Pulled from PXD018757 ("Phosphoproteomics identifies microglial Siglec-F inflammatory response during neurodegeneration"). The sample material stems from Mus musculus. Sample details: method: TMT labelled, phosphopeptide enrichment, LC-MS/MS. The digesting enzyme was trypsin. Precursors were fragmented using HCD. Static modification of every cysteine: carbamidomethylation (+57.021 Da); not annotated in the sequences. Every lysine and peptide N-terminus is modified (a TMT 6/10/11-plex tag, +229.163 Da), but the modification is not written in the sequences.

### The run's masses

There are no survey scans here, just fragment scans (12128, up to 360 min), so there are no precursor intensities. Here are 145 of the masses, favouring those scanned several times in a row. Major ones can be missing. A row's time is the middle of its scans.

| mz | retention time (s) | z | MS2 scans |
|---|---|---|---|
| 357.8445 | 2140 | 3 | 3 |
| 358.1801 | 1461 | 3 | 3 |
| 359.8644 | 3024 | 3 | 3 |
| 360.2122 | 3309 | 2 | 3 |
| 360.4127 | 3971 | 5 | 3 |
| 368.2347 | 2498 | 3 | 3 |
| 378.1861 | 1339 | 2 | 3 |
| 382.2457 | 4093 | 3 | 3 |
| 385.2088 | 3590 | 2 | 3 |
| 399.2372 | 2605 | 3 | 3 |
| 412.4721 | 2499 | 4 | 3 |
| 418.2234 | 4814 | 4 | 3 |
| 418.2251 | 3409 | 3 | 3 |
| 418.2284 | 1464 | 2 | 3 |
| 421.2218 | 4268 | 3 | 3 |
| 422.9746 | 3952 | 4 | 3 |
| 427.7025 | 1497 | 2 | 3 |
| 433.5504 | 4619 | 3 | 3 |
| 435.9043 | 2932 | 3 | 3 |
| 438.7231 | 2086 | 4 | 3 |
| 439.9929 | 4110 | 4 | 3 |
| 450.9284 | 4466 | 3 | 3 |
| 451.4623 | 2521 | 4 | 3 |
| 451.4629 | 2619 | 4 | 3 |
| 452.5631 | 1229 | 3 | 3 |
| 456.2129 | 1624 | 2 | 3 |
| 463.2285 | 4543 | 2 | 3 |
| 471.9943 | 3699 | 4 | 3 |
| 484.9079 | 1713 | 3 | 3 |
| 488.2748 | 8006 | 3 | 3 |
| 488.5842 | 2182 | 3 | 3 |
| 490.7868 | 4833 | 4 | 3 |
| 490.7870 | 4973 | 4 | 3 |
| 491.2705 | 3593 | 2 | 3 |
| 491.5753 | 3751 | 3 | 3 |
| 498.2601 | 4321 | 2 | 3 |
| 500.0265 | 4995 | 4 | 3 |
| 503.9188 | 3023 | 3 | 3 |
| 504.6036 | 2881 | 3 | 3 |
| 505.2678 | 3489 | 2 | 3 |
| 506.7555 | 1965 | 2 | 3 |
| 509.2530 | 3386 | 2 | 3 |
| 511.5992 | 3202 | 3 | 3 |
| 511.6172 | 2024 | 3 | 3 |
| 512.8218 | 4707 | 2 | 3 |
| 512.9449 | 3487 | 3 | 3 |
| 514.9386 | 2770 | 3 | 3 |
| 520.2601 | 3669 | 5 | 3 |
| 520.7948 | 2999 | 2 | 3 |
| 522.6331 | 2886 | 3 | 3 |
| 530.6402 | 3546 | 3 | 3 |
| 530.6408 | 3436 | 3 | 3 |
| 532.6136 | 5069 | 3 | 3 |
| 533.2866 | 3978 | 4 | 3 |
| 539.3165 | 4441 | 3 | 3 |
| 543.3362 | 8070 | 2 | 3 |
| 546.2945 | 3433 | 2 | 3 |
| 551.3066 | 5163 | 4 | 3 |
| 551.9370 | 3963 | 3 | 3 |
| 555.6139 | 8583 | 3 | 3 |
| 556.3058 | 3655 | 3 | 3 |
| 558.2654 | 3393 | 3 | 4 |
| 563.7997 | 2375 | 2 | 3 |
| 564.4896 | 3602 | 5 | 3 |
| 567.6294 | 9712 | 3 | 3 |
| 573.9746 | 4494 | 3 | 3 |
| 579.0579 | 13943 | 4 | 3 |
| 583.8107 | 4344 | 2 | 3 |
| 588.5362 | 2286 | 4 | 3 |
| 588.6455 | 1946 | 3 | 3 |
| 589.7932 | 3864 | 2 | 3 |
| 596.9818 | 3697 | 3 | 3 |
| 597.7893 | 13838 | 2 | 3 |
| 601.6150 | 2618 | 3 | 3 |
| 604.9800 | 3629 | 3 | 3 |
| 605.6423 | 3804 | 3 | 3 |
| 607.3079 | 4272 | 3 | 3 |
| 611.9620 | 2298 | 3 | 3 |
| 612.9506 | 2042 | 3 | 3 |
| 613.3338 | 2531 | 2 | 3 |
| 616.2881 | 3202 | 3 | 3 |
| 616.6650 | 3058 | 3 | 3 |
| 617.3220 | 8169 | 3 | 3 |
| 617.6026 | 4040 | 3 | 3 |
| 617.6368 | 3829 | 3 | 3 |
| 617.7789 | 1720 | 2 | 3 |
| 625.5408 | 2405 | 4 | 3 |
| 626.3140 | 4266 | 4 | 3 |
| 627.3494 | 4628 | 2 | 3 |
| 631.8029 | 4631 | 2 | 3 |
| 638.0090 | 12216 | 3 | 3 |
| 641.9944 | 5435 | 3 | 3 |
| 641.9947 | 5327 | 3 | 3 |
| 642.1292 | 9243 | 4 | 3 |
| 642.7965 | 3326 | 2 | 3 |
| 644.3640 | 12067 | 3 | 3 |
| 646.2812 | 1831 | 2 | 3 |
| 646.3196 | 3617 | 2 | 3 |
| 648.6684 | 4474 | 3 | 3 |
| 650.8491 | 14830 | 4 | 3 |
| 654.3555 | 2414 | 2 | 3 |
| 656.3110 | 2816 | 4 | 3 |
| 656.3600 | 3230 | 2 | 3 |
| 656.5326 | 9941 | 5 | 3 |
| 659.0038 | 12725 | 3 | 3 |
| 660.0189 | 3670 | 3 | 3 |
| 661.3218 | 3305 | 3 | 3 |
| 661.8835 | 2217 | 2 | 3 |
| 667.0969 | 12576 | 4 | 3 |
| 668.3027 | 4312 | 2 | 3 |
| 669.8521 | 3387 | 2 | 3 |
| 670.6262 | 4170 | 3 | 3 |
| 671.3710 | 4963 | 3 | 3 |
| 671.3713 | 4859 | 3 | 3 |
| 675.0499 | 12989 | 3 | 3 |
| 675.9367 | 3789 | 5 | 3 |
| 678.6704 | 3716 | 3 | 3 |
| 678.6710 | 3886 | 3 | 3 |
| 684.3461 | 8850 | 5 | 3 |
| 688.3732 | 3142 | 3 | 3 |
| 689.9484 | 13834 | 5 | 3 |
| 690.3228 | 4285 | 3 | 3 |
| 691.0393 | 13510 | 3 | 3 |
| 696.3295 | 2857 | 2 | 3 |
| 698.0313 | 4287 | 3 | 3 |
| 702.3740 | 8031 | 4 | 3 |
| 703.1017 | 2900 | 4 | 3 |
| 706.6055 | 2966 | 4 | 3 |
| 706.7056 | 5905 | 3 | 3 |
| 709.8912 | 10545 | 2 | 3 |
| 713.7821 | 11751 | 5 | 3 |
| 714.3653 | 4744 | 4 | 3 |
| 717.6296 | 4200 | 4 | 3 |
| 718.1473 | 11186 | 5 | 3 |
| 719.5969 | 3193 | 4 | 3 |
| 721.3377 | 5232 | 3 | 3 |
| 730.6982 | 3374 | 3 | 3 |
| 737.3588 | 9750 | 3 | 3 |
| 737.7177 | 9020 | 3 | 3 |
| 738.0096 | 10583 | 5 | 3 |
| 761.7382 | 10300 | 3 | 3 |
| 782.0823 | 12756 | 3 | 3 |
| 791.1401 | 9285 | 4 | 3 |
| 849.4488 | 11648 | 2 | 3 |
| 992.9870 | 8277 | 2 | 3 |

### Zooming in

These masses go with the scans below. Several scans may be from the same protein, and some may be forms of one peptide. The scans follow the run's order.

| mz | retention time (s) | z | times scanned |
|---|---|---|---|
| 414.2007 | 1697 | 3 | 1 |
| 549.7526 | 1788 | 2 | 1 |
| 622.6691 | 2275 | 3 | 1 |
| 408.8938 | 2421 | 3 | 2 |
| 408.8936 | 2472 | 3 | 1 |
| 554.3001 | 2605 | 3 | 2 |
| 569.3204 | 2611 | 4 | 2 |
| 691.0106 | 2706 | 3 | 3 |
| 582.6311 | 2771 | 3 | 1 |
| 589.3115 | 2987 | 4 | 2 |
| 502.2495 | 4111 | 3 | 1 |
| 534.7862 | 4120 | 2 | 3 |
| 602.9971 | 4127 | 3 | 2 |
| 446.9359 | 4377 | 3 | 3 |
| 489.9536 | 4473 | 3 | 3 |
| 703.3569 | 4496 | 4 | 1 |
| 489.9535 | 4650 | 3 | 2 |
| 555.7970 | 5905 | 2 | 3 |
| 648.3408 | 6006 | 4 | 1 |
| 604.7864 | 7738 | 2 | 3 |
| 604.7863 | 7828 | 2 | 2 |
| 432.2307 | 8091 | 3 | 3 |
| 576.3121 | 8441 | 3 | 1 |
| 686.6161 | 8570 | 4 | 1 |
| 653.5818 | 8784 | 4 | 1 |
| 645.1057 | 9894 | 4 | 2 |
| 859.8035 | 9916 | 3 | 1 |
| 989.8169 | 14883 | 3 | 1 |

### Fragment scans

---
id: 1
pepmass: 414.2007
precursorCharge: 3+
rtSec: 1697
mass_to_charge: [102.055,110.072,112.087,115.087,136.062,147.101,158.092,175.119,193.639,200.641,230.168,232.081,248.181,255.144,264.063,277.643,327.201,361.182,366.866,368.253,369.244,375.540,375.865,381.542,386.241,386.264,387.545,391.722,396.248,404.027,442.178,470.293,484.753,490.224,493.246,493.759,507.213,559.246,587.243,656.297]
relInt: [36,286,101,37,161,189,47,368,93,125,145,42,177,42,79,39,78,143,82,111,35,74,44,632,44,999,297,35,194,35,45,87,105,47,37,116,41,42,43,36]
Explained peaks: 381.54 = parent-98(3+), 175.12 = y1, 230.17 = cleaved tag, 361.18 = y3, 484.75 = b7-98(2+), 112.09 = Imm-R-17, 193.64 = b1(2+), 470.29 = b2-17, 327.20 = b4-98(2+), 158.09 = y1-17, 490.22 = y4, 559.25 = y5-98, 656.30 = y6-98, 102.06 = Imm-E, 391.72 = b5-98(2+)
Call: RTPS[Phospho]EADR (prob. 95%)
Protein: Protein numb homolog (Numb, Q9QZS3)

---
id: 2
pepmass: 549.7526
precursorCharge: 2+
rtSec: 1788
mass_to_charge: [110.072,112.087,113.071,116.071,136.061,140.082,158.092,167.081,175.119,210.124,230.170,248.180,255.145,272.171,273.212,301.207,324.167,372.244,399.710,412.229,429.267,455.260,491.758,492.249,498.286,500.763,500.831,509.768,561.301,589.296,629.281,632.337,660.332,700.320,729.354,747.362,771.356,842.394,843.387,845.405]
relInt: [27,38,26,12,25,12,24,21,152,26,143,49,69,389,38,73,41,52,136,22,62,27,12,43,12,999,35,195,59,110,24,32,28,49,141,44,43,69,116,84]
Explained peaks: 500.76 = parent-98(2+), 272.17 = y2, 175.12 = y1, 230.17 = cleaved tag, 729.35 = b6-98, 589.30 = b4, 301.21 = b1, 255.15 = y2-17, 429.27 = b3, 561.30 = a4, 372.24 = b2, 700.32 = y7-98, 273.21 = a1, 112.09 = Imm-R-17, 632.34 = a5, 660.33 = b5, 158.09 = y1-17, 629.28 = y6-98, 412.23 = y4-98
Call: AAGCAS[Phospho]PR (prob. 99%)
Protein: Voltage-dependent P/Q-type calcium channel subunit alpha-1A (Cacna1a, P97445)

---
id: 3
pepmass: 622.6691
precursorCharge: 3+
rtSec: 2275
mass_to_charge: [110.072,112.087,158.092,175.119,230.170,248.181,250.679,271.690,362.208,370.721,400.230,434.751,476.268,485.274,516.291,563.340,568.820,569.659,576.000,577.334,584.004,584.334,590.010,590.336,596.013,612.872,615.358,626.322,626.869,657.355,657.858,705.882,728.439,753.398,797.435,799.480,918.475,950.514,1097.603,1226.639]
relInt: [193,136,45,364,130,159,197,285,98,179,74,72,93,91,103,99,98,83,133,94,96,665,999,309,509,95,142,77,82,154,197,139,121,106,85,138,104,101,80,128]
Explained peaks: 590.01 = parent-98(3+), 175.12 = y1, 271.69 = b2(2+), 370.72 = b4-98(2+), 615.36 = y5, 799.48 = y7, 112.09 = Imm-R-17, 230.17 = cleaved tag, 1226.64 = y11-98, 728.44 = y6, 516.29 = y4, 577.33 = b8-98(2+), 485.27 = b6-98(2+), 626.87 = b9-98(2+), 1097.60 = y10-98, 626.32 = b8(2+), 434.75 = b5-98(2+), 158.09 = y1-17
Call: RRES[Phospho]QTALVVNQR (prob. 98%)
Protein: Transmembrane protein 100 (Tmem100, Q9CQG9)

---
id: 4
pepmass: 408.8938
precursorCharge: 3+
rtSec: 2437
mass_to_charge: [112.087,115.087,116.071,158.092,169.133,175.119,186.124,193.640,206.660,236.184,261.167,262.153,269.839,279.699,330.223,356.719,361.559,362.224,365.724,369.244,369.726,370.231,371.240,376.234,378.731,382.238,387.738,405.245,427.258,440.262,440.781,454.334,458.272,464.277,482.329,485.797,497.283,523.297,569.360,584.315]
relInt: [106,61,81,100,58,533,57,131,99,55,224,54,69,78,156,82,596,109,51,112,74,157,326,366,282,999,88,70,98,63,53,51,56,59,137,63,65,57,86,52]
Explained peaks: 175.12 = y1, 376.23 = parent-98(3+), 371.24 = y3, 378.73 = b5-98(2+), 482.33 = b2-17, 193.64 = b1(2+), 112.09 = Imm-R-17, 158.09 = y1-17, 427.26 = b6-98(2+), 569.36 = b3-17, 440.26 = y4-98, 186.12 = y3(2+)
Call: RLSTS[Phospho]PVR (prob. 50%); RLST[Phospho]SPVR (prob. 40%); RLS[Phospho]TSPVR (prob. 10%)
Protein: Band 4.1-like protein 3 (Epb41l3, Q9WV92)

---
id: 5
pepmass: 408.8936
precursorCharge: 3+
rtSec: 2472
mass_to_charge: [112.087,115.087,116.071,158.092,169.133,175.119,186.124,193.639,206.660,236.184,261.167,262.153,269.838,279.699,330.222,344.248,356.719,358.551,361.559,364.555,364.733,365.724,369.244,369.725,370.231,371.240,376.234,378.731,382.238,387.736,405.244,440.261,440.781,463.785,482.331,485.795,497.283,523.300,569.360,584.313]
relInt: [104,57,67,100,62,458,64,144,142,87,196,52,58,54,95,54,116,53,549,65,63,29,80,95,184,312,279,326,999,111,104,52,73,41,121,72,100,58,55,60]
Explained peaks: 175.12 = y1, 378.73 = b5-98(2+), 371.24 = y3, 376.23 = parent-98(3+), 193.64 = b1(2+), 482.33 = b2-17, 112.09 = Imm-R-17, 158.09 = y1-17, 186.12 = y3(2+), 569.36 = b3-17, 440.26 = y4-98
Call: RLSTS[Phospho]PVR (prob. 95%)
Protein: Band 4.1-like protein 3 (Epb41l3, Q9WV92)

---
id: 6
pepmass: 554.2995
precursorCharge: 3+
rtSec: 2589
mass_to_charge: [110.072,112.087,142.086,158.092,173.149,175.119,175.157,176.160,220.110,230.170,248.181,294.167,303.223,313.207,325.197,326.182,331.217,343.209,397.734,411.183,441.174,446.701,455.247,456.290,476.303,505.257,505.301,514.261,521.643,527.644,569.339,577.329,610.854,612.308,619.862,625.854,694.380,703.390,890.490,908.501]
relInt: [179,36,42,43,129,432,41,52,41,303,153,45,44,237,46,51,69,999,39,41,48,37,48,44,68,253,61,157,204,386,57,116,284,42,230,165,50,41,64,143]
Explained peaks: 343.21 = y3, 175.12 = y1, 230.17 = cleaved tag, 610.85 = b8-98(2+), 521.64 = parent-98(3+), 625.85 = y10(2+), 577.33 = y9(2+), 476.30 = b5-98(2+), 326.18 = y3-17, 325.20 = y3-18, 158.09 = y1-17, 612.31 = y6, 411.18 = b1, 112.09 = Imm-R-17
Call: T[Phospho]PPKSPGDPAR (prob. 98%)
Protein: Tubulin polymerization-promoting protein (Tppp, Q7TQD2)

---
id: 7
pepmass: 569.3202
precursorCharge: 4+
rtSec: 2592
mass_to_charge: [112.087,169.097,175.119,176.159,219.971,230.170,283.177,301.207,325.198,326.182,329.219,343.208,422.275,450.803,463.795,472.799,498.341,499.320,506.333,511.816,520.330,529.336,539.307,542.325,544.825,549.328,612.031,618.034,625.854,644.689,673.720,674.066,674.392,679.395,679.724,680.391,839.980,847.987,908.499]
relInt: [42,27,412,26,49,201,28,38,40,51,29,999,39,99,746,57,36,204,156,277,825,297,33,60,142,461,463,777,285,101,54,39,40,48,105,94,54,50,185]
Against scan 6, the neutral mass is about 613.38 Da heavier. Shared peaks include scan 6's y1, y3 and y10(2+).
Explained peaks: 343.21 = y3, 463.80 = b5-98(2+), 175.12 = y1, 625.85 = y10(2+), 230.17 = cleaved tag, 544.83 = parent-98(4+), 644.69 = b12(3+), 326.18 = y3-17, 112.09 = Imm-R-17, 325.20 = y3-18, 422.28 = b4(2+), 301.21 = b1
Call: AANKT[Phospho]PPKSPGDPAR (prob. 85%); AANKTPPKS[Phospho]PGDPAR (prob. 5%)
Protein: Tubulin polymerization-promoting protein (Tppp, Q7TQD2)

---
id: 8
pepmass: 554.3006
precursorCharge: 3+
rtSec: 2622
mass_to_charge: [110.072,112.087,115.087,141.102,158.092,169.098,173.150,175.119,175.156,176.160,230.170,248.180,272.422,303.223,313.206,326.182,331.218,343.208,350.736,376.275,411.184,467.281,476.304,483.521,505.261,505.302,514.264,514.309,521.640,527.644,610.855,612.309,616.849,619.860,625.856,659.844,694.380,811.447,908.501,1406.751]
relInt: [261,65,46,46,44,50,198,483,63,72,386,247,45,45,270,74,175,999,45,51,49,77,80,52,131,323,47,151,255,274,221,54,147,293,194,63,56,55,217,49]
Same precursor as scan 6. A modification may sit on another residue here, which would move the fragments between the two sites. The peaks in common include that scan's y1, y3 and y6.
Explained peaks: 343.21 = y3, 175.12 = y1, 230.17 = cleaved tag, 521.64 = parent-98(3+), 610.86 = b8-98(2+), 331.22 = b1, 616.85 = y10-98(2+), 476.30 = b5-98(2+), 326.18 = y3-17, 112.09 = Imm-R-17, 659.84 = b8(2+), 612.31 = y6, 169.10 = int PA, 141.10 = int PA-28, 303.22 = a1, 158.09 = y1-17
Call: TPPKS[Phospho]PGDPAR (prob. 55%); T[Phospho]PPKSPGDPAR (prob. 35%)
Protein: Tubulin polymerization-promoting protein (Tppp, Q7TQD2)

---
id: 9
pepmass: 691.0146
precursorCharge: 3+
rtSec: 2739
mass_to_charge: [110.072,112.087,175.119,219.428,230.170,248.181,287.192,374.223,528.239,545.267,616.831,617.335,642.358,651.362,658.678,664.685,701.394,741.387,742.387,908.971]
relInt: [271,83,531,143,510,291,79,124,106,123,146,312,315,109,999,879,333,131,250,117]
Explained peaks: 175.12 = y1, 230.17 = cleaved tag, 616.83 = b11-98(2+), 741.39 = y7, 374.22 = b2, 545.27 = y5, 651.36 = b5-18, 528.24 = y5-17, 112.09 = Imm-R-17, 287.19 = b1
Call: GSPTPSPRPGS[Phospho]PVPGSER (prob. 50%); GSPTPS[Phospho]PRPGSPVPGSER (prob. 20%); GSPT[Phospho]PSPRPGSPVPGSER (prob. 15%)
Protein: GAS2-like protein 1 (Gas2l1, Q8JZP9)

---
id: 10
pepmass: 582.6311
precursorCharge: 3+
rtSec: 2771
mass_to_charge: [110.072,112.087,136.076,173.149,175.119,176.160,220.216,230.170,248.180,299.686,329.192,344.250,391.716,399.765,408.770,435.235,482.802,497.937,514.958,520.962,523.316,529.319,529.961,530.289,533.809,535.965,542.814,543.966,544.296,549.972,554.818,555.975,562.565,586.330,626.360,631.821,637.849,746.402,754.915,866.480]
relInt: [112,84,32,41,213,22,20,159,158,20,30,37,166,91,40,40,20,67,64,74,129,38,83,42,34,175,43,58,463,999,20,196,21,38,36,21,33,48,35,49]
Explained peaks: 549.97 = parent-98(3+), 175.12 = y1, 391.72 = y7(2+), 230.17 = cleaved tag, 112.09 = Imm-R-17, 866.48 = b6-98, 626.36 = b3-17, 329.19 = y3, 631.82 = y12-98(2+)
Call: RAWPGS[Phospho]PERAPGR (prob. 90%)
Protein: Voltage-dependent P/Q-type calcium channel subunit alpha-1A (Cacna1a, P97445)

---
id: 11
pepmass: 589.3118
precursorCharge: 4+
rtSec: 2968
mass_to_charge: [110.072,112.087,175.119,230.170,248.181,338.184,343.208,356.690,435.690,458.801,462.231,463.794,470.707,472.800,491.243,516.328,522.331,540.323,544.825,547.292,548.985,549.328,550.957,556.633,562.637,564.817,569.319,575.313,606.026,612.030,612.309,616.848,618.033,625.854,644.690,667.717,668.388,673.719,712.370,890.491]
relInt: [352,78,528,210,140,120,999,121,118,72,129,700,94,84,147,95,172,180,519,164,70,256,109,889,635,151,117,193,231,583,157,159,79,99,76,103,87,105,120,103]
Relative to scan 6, the neutral mass is about 693.34 Da heavier. Recurring here: that scan's y1, y3 and y6.
Explained peaks: 343.21 = y3, 463.79 = b5-98(2+), 175.12 = y1, 230.17 = cleaved tag, 616.85 = y10-98(2+), 612.31 = y6, 564.82 = parent-98(4+), 112.09 = Imm-R-17
Call: AANKT[Phospho]PPKS[Phospho]PGDPAR (prob. 90%)
Protein: Tubulin polymerization-promoting protein (Tppp, Q7TQD2)

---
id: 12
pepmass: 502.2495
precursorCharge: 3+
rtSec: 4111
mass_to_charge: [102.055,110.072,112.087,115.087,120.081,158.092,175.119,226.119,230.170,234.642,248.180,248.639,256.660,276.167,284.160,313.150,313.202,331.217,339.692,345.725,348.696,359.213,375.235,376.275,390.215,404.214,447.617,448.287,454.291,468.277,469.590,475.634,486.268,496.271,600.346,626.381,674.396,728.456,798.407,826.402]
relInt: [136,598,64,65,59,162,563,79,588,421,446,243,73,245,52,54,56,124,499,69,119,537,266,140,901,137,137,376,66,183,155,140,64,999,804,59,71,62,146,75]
Explained peaks: 496.27 = b2, 600.35 = y5, 110.07 = Imm-H, 230.17 = cleaved tag, 175.12 = y1, 359.21 = b1, 339.69 = b4-98(2+), 375.24 = y3, 248.64 = b2(2+), 468.28 = a2, 158.09 = y1-17, 469.59 = parent-98(3+), 798.41 = y7-98, 404.21 = b5-98(2+), 102.06 = Imm-E, 331.22 = a1, 226.12 = int PQ, 112.09 = Imm-R-17, 486.27 = y4-17, 313.15 = int PQS
Call: EHLS[Phospho]EPQSLR (prob. 99%)
Protein: Brefeldin A-inhibited guanine nucleotide-exchange protein 3 (Arfgef3, Q3UGY8)

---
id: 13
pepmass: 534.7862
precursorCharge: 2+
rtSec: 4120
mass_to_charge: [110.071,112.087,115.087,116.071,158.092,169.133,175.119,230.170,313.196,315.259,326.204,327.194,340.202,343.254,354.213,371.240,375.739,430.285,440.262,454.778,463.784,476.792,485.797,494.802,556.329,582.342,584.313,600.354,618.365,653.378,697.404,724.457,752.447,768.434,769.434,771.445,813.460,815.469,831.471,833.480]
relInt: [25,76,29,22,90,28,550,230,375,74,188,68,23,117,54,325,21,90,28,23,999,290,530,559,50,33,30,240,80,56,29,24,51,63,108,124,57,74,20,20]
Explained peaks: 175.12 = y1, 485.80 = parent-98(2+), 371.24 = y3, 600.35 = b4-98, 230.17 = cleaved tag, 343.25 = b1, 158.09 = y1-17, 430.29 = b2, 112.09 = Imm-R-17, 315.26 = a1, 354.21 = y3-17, 697.40 = b5-98, 440.26 = y4-98
Call: LSTS[Phospho]PVR (prob. 90%); LST[Phospho]SPVR (prob. 5%)
Protein: Band 4.1-like protein 3 (Epb41l3, Q9WV92)

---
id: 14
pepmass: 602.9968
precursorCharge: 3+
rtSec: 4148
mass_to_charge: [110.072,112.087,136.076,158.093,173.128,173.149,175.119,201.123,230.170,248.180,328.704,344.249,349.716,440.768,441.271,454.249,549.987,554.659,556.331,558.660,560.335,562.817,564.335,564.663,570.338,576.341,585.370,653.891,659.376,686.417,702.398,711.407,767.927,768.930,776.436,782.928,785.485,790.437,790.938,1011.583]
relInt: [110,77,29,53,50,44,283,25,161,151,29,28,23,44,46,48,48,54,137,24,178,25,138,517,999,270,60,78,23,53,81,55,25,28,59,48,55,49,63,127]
Explained peaks: 570.34 = parent-98(3+), 175.12 = y1, 230.17 = cleaved tag, 1011.58 = y9, 112.09 = Imm-R-17, 585.37 = y5, 711.41 = b11-98(2+), 785.49 = y7, 158.09 = y1-17, 686.42 = y6, 562.82 = b8-98(2+), 349.72 = b4-98(2+)
Call: RS[Phospho]SRPEVTPISLR (prob. 50%); RSS[Phospho]RPEVTPISLR (prob. 45%)
Protein: GAS2-like protein 1 (Gas2l1, Q8JZP9)

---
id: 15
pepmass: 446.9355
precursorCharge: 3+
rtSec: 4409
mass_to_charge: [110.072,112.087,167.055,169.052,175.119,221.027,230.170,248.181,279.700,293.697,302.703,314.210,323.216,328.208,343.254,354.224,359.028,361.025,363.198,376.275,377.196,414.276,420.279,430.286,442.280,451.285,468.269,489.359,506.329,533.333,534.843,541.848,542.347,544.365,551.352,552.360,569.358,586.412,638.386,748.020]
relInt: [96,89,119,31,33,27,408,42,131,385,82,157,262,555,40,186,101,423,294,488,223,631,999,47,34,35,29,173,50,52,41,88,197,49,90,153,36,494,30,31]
Explained peaks: 414.28 = parent-98(3+), 328.21 = b4-98(2+), 586.41 = y3, 376.28 = y1, 230.17 = cleaved tag, 293.70 = b3(2+), 377.20 = b4(2+), 489.36 = y2, 112.09 = Imm-R-17, 430.29 = b2, 343.25 = b1, 569.36 = b3-17
Call: LSRS[Phospho]PLK (prob. 98%)
Protein: Band 4.1-like protein 3 (Epb41l3, Q9WV92)

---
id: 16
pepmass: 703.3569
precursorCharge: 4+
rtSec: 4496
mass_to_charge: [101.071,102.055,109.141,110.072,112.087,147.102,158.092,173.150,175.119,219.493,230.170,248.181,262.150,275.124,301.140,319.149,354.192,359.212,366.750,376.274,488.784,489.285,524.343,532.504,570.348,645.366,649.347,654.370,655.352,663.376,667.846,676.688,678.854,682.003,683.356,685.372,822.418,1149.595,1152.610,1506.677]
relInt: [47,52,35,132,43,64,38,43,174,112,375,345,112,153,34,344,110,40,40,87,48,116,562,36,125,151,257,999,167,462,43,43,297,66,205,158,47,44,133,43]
Explained peaks: no ion series assigned
Call: unknown

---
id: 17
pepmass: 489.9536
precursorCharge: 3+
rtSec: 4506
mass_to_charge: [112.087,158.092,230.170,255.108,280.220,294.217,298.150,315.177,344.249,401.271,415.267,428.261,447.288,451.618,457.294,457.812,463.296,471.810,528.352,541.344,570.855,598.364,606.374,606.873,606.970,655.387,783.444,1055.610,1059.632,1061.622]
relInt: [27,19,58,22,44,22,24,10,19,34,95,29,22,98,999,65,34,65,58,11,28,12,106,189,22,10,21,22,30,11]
Explained peaks: 457.29 = parent-98(3+), 415.27 = b3(2+), 471.81 = b4(2+), 230.17 = cleaved tag, 528.35 = b5(2+), 463.30 = b4-17(2+), 428.26 = y4-98, 112.09 = Imm-R-17, 255.11 = y4-17(2+), 294.22 = b1(2+), 783.44 = y7-98, 158.09 = y1-17, 541.34 = y5-98, 655.39 = y6-98, 315.18 = y3-98
Call: KQNLLAS[Phospho]R (prob. 99%)
Protein: Voltage-dependent P/Q-type calcium channel subunit alpha-1A (Cacna1a, P97445)

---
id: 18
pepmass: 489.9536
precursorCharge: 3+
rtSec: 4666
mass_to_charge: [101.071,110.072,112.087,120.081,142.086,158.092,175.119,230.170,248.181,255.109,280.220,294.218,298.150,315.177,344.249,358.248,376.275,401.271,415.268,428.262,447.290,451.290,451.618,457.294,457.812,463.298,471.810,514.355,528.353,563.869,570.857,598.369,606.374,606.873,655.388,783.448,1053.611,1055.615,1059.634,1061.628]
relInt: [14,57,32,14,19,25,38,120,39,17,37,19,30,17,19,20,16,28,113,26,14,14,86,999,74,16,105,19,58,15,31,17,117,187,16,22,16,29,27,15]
Same precursor as scan 17, but 3 min later. Shared peaks include that scan's b1(2+), b3(2+), b4(2+) and b5(2+).
Explained peaks: 457.29 = parent-98(3+), 230.17 = cleaved tag, 415.27 = b3(2+), 471.81 = b4(2+), 528.35 = b5(2+), 175.12 = y1, 112.09 = Imm-R-17, 428.26 = y4-98, 158.09 = y1-17, 783.45 = y7-98, 358.25 = b2(2+), 294.22 = b1(2+), 315.18 = y3-98, 255.11 = y4-17(2+), 463.30 = b4-17(2+), 655.39 = y6-98, 563.87 = b6(2+), 101.07 = Imm-Q
Call: KQNLLAS[Phospho]R (prob. 99%)
Protein: Voltage-dependent P/Q-type calcium channel subunit alpha-1A (Cacna1a, P97445)

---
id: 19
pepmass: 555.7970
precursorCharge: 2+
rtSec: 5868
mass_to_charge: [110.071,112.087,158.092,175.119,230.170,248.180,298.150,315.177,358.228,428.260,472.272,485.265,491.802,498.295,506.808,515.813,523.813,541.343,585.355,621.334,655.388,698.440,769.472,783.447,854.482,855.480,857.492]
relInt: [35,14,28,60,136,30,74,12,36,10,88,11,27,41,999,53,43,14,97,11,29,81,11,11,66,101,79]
Explained peaks: 506.81 = parent-98(2+), 230.17 = cleaved tag, 585.36 = b3, 472.27 = b2, 698.44 = b4, 175.12 = y1, 358.23 = b1, 655.39 = y6-98, 158.09 = y1-17, 541.34 = y5-98, 112.09 = Imm-R-17, 315.18 = y3-98, 769.47 = b5, 428.26 = y4-98
Call: QNLLAS[Phospho]R (prob. 98%)
Protein: Voltage-dependent P/Q-type calcium channel subunit alpha-1A (Cacna1a, P97445) (or a close relative)

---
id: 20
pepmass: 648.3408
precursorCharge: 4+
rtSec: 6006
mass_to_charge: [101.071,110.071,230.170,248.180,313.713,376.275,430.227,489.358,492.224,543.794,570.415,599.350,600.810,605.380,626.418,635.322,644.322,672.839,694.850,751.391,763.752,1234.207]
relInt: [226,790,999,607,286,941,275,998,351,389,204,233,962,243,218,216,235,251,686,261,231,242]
Explained peaks: 230.17 = cleaved tag, 489.36 = y2, 600.81 = b9(2+), 376.28 = y1, 110.07 = Imm-H, 694.85 = b11(2+), 543.79 = b8(2+), 313.71 = y3(2+), 430.23 = b6(2+), 751.39 = b12(2+), 644.32 = b10(2+), 101.07 = Imm-Q, 626.42 = y3, 635.32 = b10-18(2+)
Call: SRPSSDLNNSTLQS[Phospho]PAHLK (prob. 98%)
Protein: Serine/threonine-protein kinase MARK1 (Mark1, Q8VHJ5)

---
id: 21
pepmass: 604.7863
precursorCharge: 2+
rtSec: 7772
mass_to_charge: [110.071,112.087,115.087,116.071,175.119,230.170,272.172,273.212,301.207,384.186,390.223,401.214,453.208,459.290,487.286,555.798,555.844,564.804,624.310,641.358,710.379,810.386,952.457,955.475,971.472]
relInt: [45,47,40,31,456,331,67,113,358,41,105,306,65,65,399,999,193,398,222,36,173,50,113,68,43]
Explained peaks: 555.80 = parent-98(2+), 175.12 = y1, 487.29 = b2, 301.21 = b1, 230.17 = cleaved tag, 401.21 = y3, 624.31 = y6-98, 710.38 = b5-98, 273.21 = a1, 459.29 = a2, 810.39 = y7-98, 112.09 = Imm-R-17, 384.19 = y3-17, 641.36 = b4
Call: AWPGS[Phospho]PER (prob. 99%)
Protein: Voltage-dependent P/Q-type calcium channel subunit alpha-1A (Cacna1a, P97445)

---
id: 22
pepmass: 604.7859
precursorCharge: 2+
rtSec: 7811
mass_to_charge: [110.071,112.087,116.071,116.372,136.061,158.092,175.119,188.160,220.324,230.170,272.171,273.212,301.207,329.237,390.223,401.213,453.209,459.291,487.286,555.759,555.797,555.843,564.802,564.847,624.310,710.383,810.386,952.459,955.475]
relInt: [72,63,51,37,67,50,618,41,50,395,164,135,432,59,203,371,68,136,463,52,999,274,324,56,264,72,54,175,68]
The same precursor as scan 21. The peaks in common include that scan's b1, b2, y1 and y3.
Explained peaks: 555.80 = parent-98(2+), 175.12 = y1, 487.29 = b2, 301.21 = b1, 230.17 = cleaved tag, 401.21 = y3, 624.31 = y6-98, 459.29 = a2, 273.21 = a1, 710.38 = b5-98, 112.09 = Imm-R-17, 810.39 = y7-98, 158.09 = y1-17
Call: AWPGS[Phospho]PER (prob. 98%)
Protein: Voltage-dependent P/Q-type calcium channel subunit alpha-1A (Cacna1a, P97445)

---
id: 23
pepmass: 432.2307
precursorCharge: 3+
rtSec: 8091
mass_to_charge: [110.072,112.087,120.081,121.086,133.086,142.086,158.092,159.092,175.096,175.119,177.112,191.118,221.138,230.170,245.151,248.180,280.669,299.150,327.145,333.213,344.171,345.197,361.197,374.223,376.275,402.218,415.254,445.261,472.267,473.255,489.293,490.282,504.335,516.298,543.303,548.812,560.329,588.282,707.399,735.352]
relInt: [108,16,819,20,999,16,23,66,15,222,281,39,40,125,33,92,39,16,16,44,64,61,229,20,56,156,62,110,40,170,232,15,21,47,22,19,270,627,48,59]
Explained peaks: no ion series assigned
Call: unknown

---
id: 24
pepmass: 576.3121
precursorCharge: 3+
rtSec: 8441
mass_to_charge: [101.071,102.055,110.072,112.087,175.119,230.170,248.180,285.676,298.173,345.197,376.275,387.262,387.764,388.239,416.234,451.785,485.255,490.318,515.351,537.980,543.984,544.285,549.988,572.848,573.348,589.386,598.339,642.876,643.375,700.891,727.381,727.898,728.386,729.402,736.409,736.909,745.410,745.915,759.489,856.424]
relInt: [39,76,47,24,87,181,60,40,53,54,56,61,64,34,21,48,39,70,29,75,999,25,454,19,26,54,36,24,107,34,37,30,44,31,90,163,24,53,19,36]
Explained peaks: 230.17 = cleaved tag, 175.12 = y1, 102.06 = Imm-E, 387.26 = y4(2+), 345.20 = b1, 451.79 = y5(2+), 485.26 = b3-98, 101.07 = Imm-Q, 727.38 = b5-98, 598.34 = b4-98, 856.42 = b6-98, 388.24 = a2, 515.35 = y2-17, 573.35 = y7(2+)+i, 112.09 = Imm-R-17, 642.88 = y9-98(2+), 416.23 = b2, 572.85 = y7(2+)
Call: DAS[Phospho]LEELQKR (prob. 99%)
Protein: Stathmin-3 (Stmn3, O70166)

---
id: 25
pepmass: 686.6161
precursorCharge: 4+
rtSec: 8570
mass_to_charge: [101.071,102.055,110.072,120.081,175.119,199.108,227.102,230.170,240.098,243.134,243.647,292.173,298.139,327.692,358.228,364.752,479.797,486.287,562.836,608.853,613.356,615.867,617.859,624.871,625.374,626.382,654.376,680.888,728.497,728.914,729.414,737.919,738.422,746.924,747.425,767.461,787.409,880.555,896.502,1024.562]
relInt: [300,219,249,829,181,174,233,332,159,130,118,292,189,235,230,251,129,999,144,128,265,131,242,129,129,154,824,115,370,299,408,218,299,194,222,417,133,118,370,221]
Explained peaks: 486.29 = b2, 120.08 = Imm-F, 654.38 = b4, 767.46 = b5, 728.50 = y4, 896.50 = b6, 230.17 = cleaved tag, 101.07 = Imm-Q, 738.42 = y12-98(2+)+i, 364.75 = y4(2+), 110.07 = Imm-H, 227.10 = int PE, 358.23 = b1, 1024.56 = b7, 102.06 = Imm-E, 737.92 = y12-98(2+), 298.14 = int PEA, 175.12 = y1, 199.11 = int PE-28, 626.38 = a4, 243.13 = int LE, 624.87 = y10-98(2+), 625.37 = y10-98(2+)+i
Call: QQPALEQFPEAAAHST[Phospho]PVKR (prob. 75%); QQPALEQFPEAAAHS[Phospho]TPVKR (prob. 25%)
Protein: Band 4.1-like protein 3 (Epb41l3, Q9WV92)

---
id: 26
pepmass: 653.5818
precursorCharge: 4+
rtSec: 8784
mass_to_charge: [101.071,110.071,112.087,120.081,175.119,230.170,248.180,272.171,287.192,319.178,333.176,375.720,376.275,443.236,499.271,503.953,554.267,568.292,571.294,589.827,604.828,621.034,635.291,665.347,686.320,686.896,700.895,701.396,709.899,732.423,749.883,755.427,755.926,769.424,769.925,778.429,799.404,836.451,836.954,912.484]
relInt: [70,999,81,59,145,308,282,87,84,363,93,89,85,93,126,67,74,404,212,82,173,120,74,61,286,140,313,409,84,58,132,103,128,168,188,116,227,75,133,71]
Explained peaks: 110.07 = Imm-H, 701.40 = b11-98(2+)+i, 568.29 = b4-98, 700.90 = b11-98(2+), 230.17 = cleaved tag, 686.32 = y6-64, 799.40 = y7-64, 571.29 = y5-64, 769.93 = b12-98(2+)+i, 769.42 = b12-98(2+), 175.12 = y1, 749.88 = b11(2+), 499.27 = b3, 778.43 = b6-98, 443.24 = y4-64, 287.19 = b1, 112.09 = Imm-R-17, 635.29 = y5, 912.48 = y8-64, 101.07 = Imm-Q, 665.35 = b5-98
Call: GPDS[Phospho]PLLQRPQHLIDQGQM[Oxidation]R (prob. 90%)
Protein: Brefeldin A-inhibited guanine nucleotide-exchange protein 3 (Arfgef3, Q3UGY8)

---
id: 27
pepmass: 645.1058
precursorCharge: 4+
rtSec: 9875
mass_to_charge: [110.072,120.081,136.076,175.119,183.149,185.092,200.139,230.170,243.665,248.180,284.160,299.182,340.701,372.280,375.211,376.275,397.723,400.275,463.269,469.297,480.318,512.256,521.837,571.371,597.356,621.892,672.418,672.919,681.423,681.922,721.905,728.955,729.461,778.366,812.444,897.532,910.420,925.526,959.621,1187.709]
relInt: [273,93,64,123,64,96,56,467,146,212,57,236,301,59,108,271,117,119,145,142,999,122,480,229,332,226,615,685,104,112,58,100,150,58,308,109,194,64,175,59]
Explained peaks: 480.32 = y4(2+), 672.92 = y8-98(2+)+i, 672.42 = y8-98(2+), 521.84 = y5-98(2+), 230.17 = cleaved tag, 597.36 = b4-98, 812.44 = b6-98, 376.28 = y1, 571.37 = y6-98(2+), 621.89 = y7-98(2+), 910.42 = b6, 959.62 = y4, 729.46 = y9-98(2+)+i, 469.30 = b3-98, 400.28 = b2, 728.96 = y9-98(2+), 925.53 = b7-98, 372.28 = a2, 778.37 = b5-18
Call: GIS[Phospho]QTNLITTVT[Phospho]PEKK (prob. 99%)
Protein: Band 4.1-like protein 3 (Epb41l3, Q9WV92)

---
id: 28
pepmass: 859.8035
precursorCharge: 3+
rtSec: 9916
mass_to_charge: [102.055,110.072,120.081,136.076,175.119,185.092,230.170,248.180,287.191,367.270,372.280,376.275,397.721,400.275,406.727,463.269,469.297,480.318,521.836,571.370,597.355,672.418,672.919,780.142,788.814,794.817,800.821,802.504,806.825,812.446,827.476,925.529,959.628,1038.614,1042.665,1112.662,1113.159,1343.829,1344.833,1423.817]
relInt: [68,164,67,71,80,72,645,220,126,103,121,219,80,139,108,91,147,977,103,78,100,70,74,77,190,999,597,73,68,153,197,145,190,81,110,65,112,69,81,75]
Same neutral mass as scan 27, in a different charge state. The peaks in common include that scan's b2, y1, y4 and y4(2+).
Explained peaks: 480.32 = y4(2+), 230.17 = cleaved tag, 376.28 = y1, 959.63 = y4, 812.45 = b6-98, 469.30 = b3-98, 925.53 = b7-98, 400.28 = b2, 287.19 = b1, 372.28 = a2, 1042.67 = y5-98, 521.84 = y5-98(2+), 367.27 = y2(2+), 597.36 = b4-98, 1344.83 = y8-98+i, 1038.61 = b8-98, 571.37 = y6-98(2+), 672.92 = y8-98(2+)+i, 672.42 = y8-98(2+), 1343.83 = y8-98, 102.06 = Imm-E
Call: GIS[Phospho]QTNLITTVT[Phospho]PEKK (prob. 90%); GISQT[Phospho]NLITTVT[Phospho]PEKK (prob. 10%)
Protein: Band 4.1-like protein 3 (Epb41l3, Q9WV92)

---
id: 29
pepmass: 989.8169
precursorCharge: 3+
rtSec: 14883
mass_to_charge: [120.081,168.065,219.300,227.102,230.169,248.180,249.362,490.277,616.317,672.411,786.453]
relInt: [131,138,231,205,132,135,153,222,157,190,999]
Explained peaks: 786.45 = b5, 490.28 = y4, 227.10 = int PE, 672.41 = b4, 616.32 = y6-98, 230.17 = cleaved tag, 120.08 = Imm-F
Call: TDLLNPEEAEDQLADIASVGS[Phospho]PFAR (prob. 60%)
Protein: Voltage-dependent P/Q-type calcium channel subunit alpha-1A (Cacna1a, P97445), if the peptide is right

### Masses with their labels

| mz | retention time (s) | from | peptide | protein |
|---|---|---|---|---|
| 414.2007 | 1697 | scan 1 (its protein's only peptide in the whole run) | RTPS[Phospho]EADR | Numb (rests on one peptide) |
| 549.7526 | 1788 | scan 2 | AAGCAS[Phospho]PR | Cacna1a |
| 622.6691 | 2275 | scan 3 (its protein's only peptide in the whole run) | RRES[Phospho]QTALVVNQR | Tmem100 (rests on one peptide) |
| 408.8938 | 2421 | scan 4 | RLSTS[Phospho]PVR (site uncertain) | Epb41l3 |
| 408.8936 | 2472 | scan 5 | RLSTS[Phospho]PVR | Epb41l3 |
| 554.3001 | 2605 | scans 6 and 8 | T[Phospho]PPKSPGDPAR | Tppp |
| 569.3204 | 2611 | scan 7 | AANKT[Phospho]PPKSPGDPAR (site uncertain) | Tppp |
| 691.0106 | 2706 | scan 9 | GSPTPSPRPGS[Phospho]PVPGSER (site uncertain) | Gas2l1 |
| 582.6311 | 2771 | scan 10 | RAWPGS[Phospho]PERAPGR | Cacna1a |
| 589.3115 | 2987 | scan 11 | AANKT[Phospho]PPKS[Phospho]PGDPAR | Tppp |
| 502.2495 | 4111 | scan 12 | EHLS[Phospho]EPQSLR | Arfgef3 |
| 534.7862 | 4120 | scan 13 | LSTS[Phospho]PVR (site uncertain) | Epb41l3 |
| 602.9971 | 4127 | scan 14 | RS[Phospho]SRPEVTPISLR (site uncertain) | Gas2l1 |
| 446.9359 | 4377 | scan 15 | LSRS[Phospho]PLK | Epb41l3 |
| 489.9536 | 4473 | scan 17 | KQNLLAS[Phospho]R | Cacna1a |
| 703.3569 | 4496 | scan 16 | not assigned | - |
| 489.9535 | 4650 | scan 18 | KQNLLAS[Phospho]R | Cacna1a |
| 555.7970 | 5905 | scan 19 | QNLLAS[Phospho]R | Cacna1a (or a close relative) |
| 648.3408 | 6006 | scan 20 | SRPSSDLNNSTLQS[Phospho]PAHLK | Mark1 |
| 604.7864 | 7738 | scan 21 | AWPGS[Phospho]PER | Cacna1a |
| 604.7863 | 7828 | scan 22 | AWPGS[Phospho]PER | Cacna1a |
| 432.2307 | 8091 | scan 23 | not assigned | - |
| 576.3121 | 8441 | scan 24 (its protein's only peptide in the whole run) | DAS[Phospho]LEELQKR | Stmn3 (rests on one peptide) |
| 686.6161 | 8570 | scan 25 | QQPALEQFPEAAAHST[Phospho]PVKR (site uncertain) | Epb41l3 |
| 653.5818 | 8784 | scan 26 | GPDS[Phospho]PLLQRPQHLIDQGQM[Oxidation]R | Arfgef3 |
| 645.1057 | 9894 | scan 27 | GIS[Phospho]QTNLITTVT[Phospho]PEKK | Epb41l3 |
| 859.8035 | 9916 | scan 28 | GIS[Phospho]QTNLITTVT[Phospho]PEKK (site uncertain) | Epb41l3 |
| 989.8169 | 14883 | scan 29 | TDLLNPEEAEDQLADIASVGS[Phospho]PFAR (uncertain) | Cacna1a, if the peptide is right |

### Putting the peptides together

- Scans 2, 10, 17, 18, 19, 21 and 22: 5 peptides of Voltage-dependent P/Q-type calcium channel subunit alpha-1A (Cacna1a, P97445). These scans cover residues 786-793, 862-874 and 2324-2331 of its 2368 residues. 1 of the peptides could also come from a close relative. Scan 29 may belong here too.
- Scans 4, 5, 13, 15, 25, 27 and 28: 5 peptides of Band 4.1-like protein 3 (Epb41l3, Q9WV92). These scans cover residues 49-68, 104-110, 484-499 and 597-604 of its 929 residues.
- Scans 6, 7, 8 and 11: 2 peptides of Tubulin polymerization-promoting protein (Tppp, Q7TQD2). These scans cover residues 11-25 of its 218 residues.
- Scans 9 and 14: 2 peptides of GAS2-like protein 1 (Gas2l1, Q8JZP9). These scans cover residues 296-326 of its 678 residues.
- Scans 12 and 26: 2 peptides of Brefeldin A-inhibited guanine nucleotide-exchange protein 3 (Arfgef3, Q3UGY8). These scans cover residues 1963-1972 and 2051-2070 of its 2170 residues.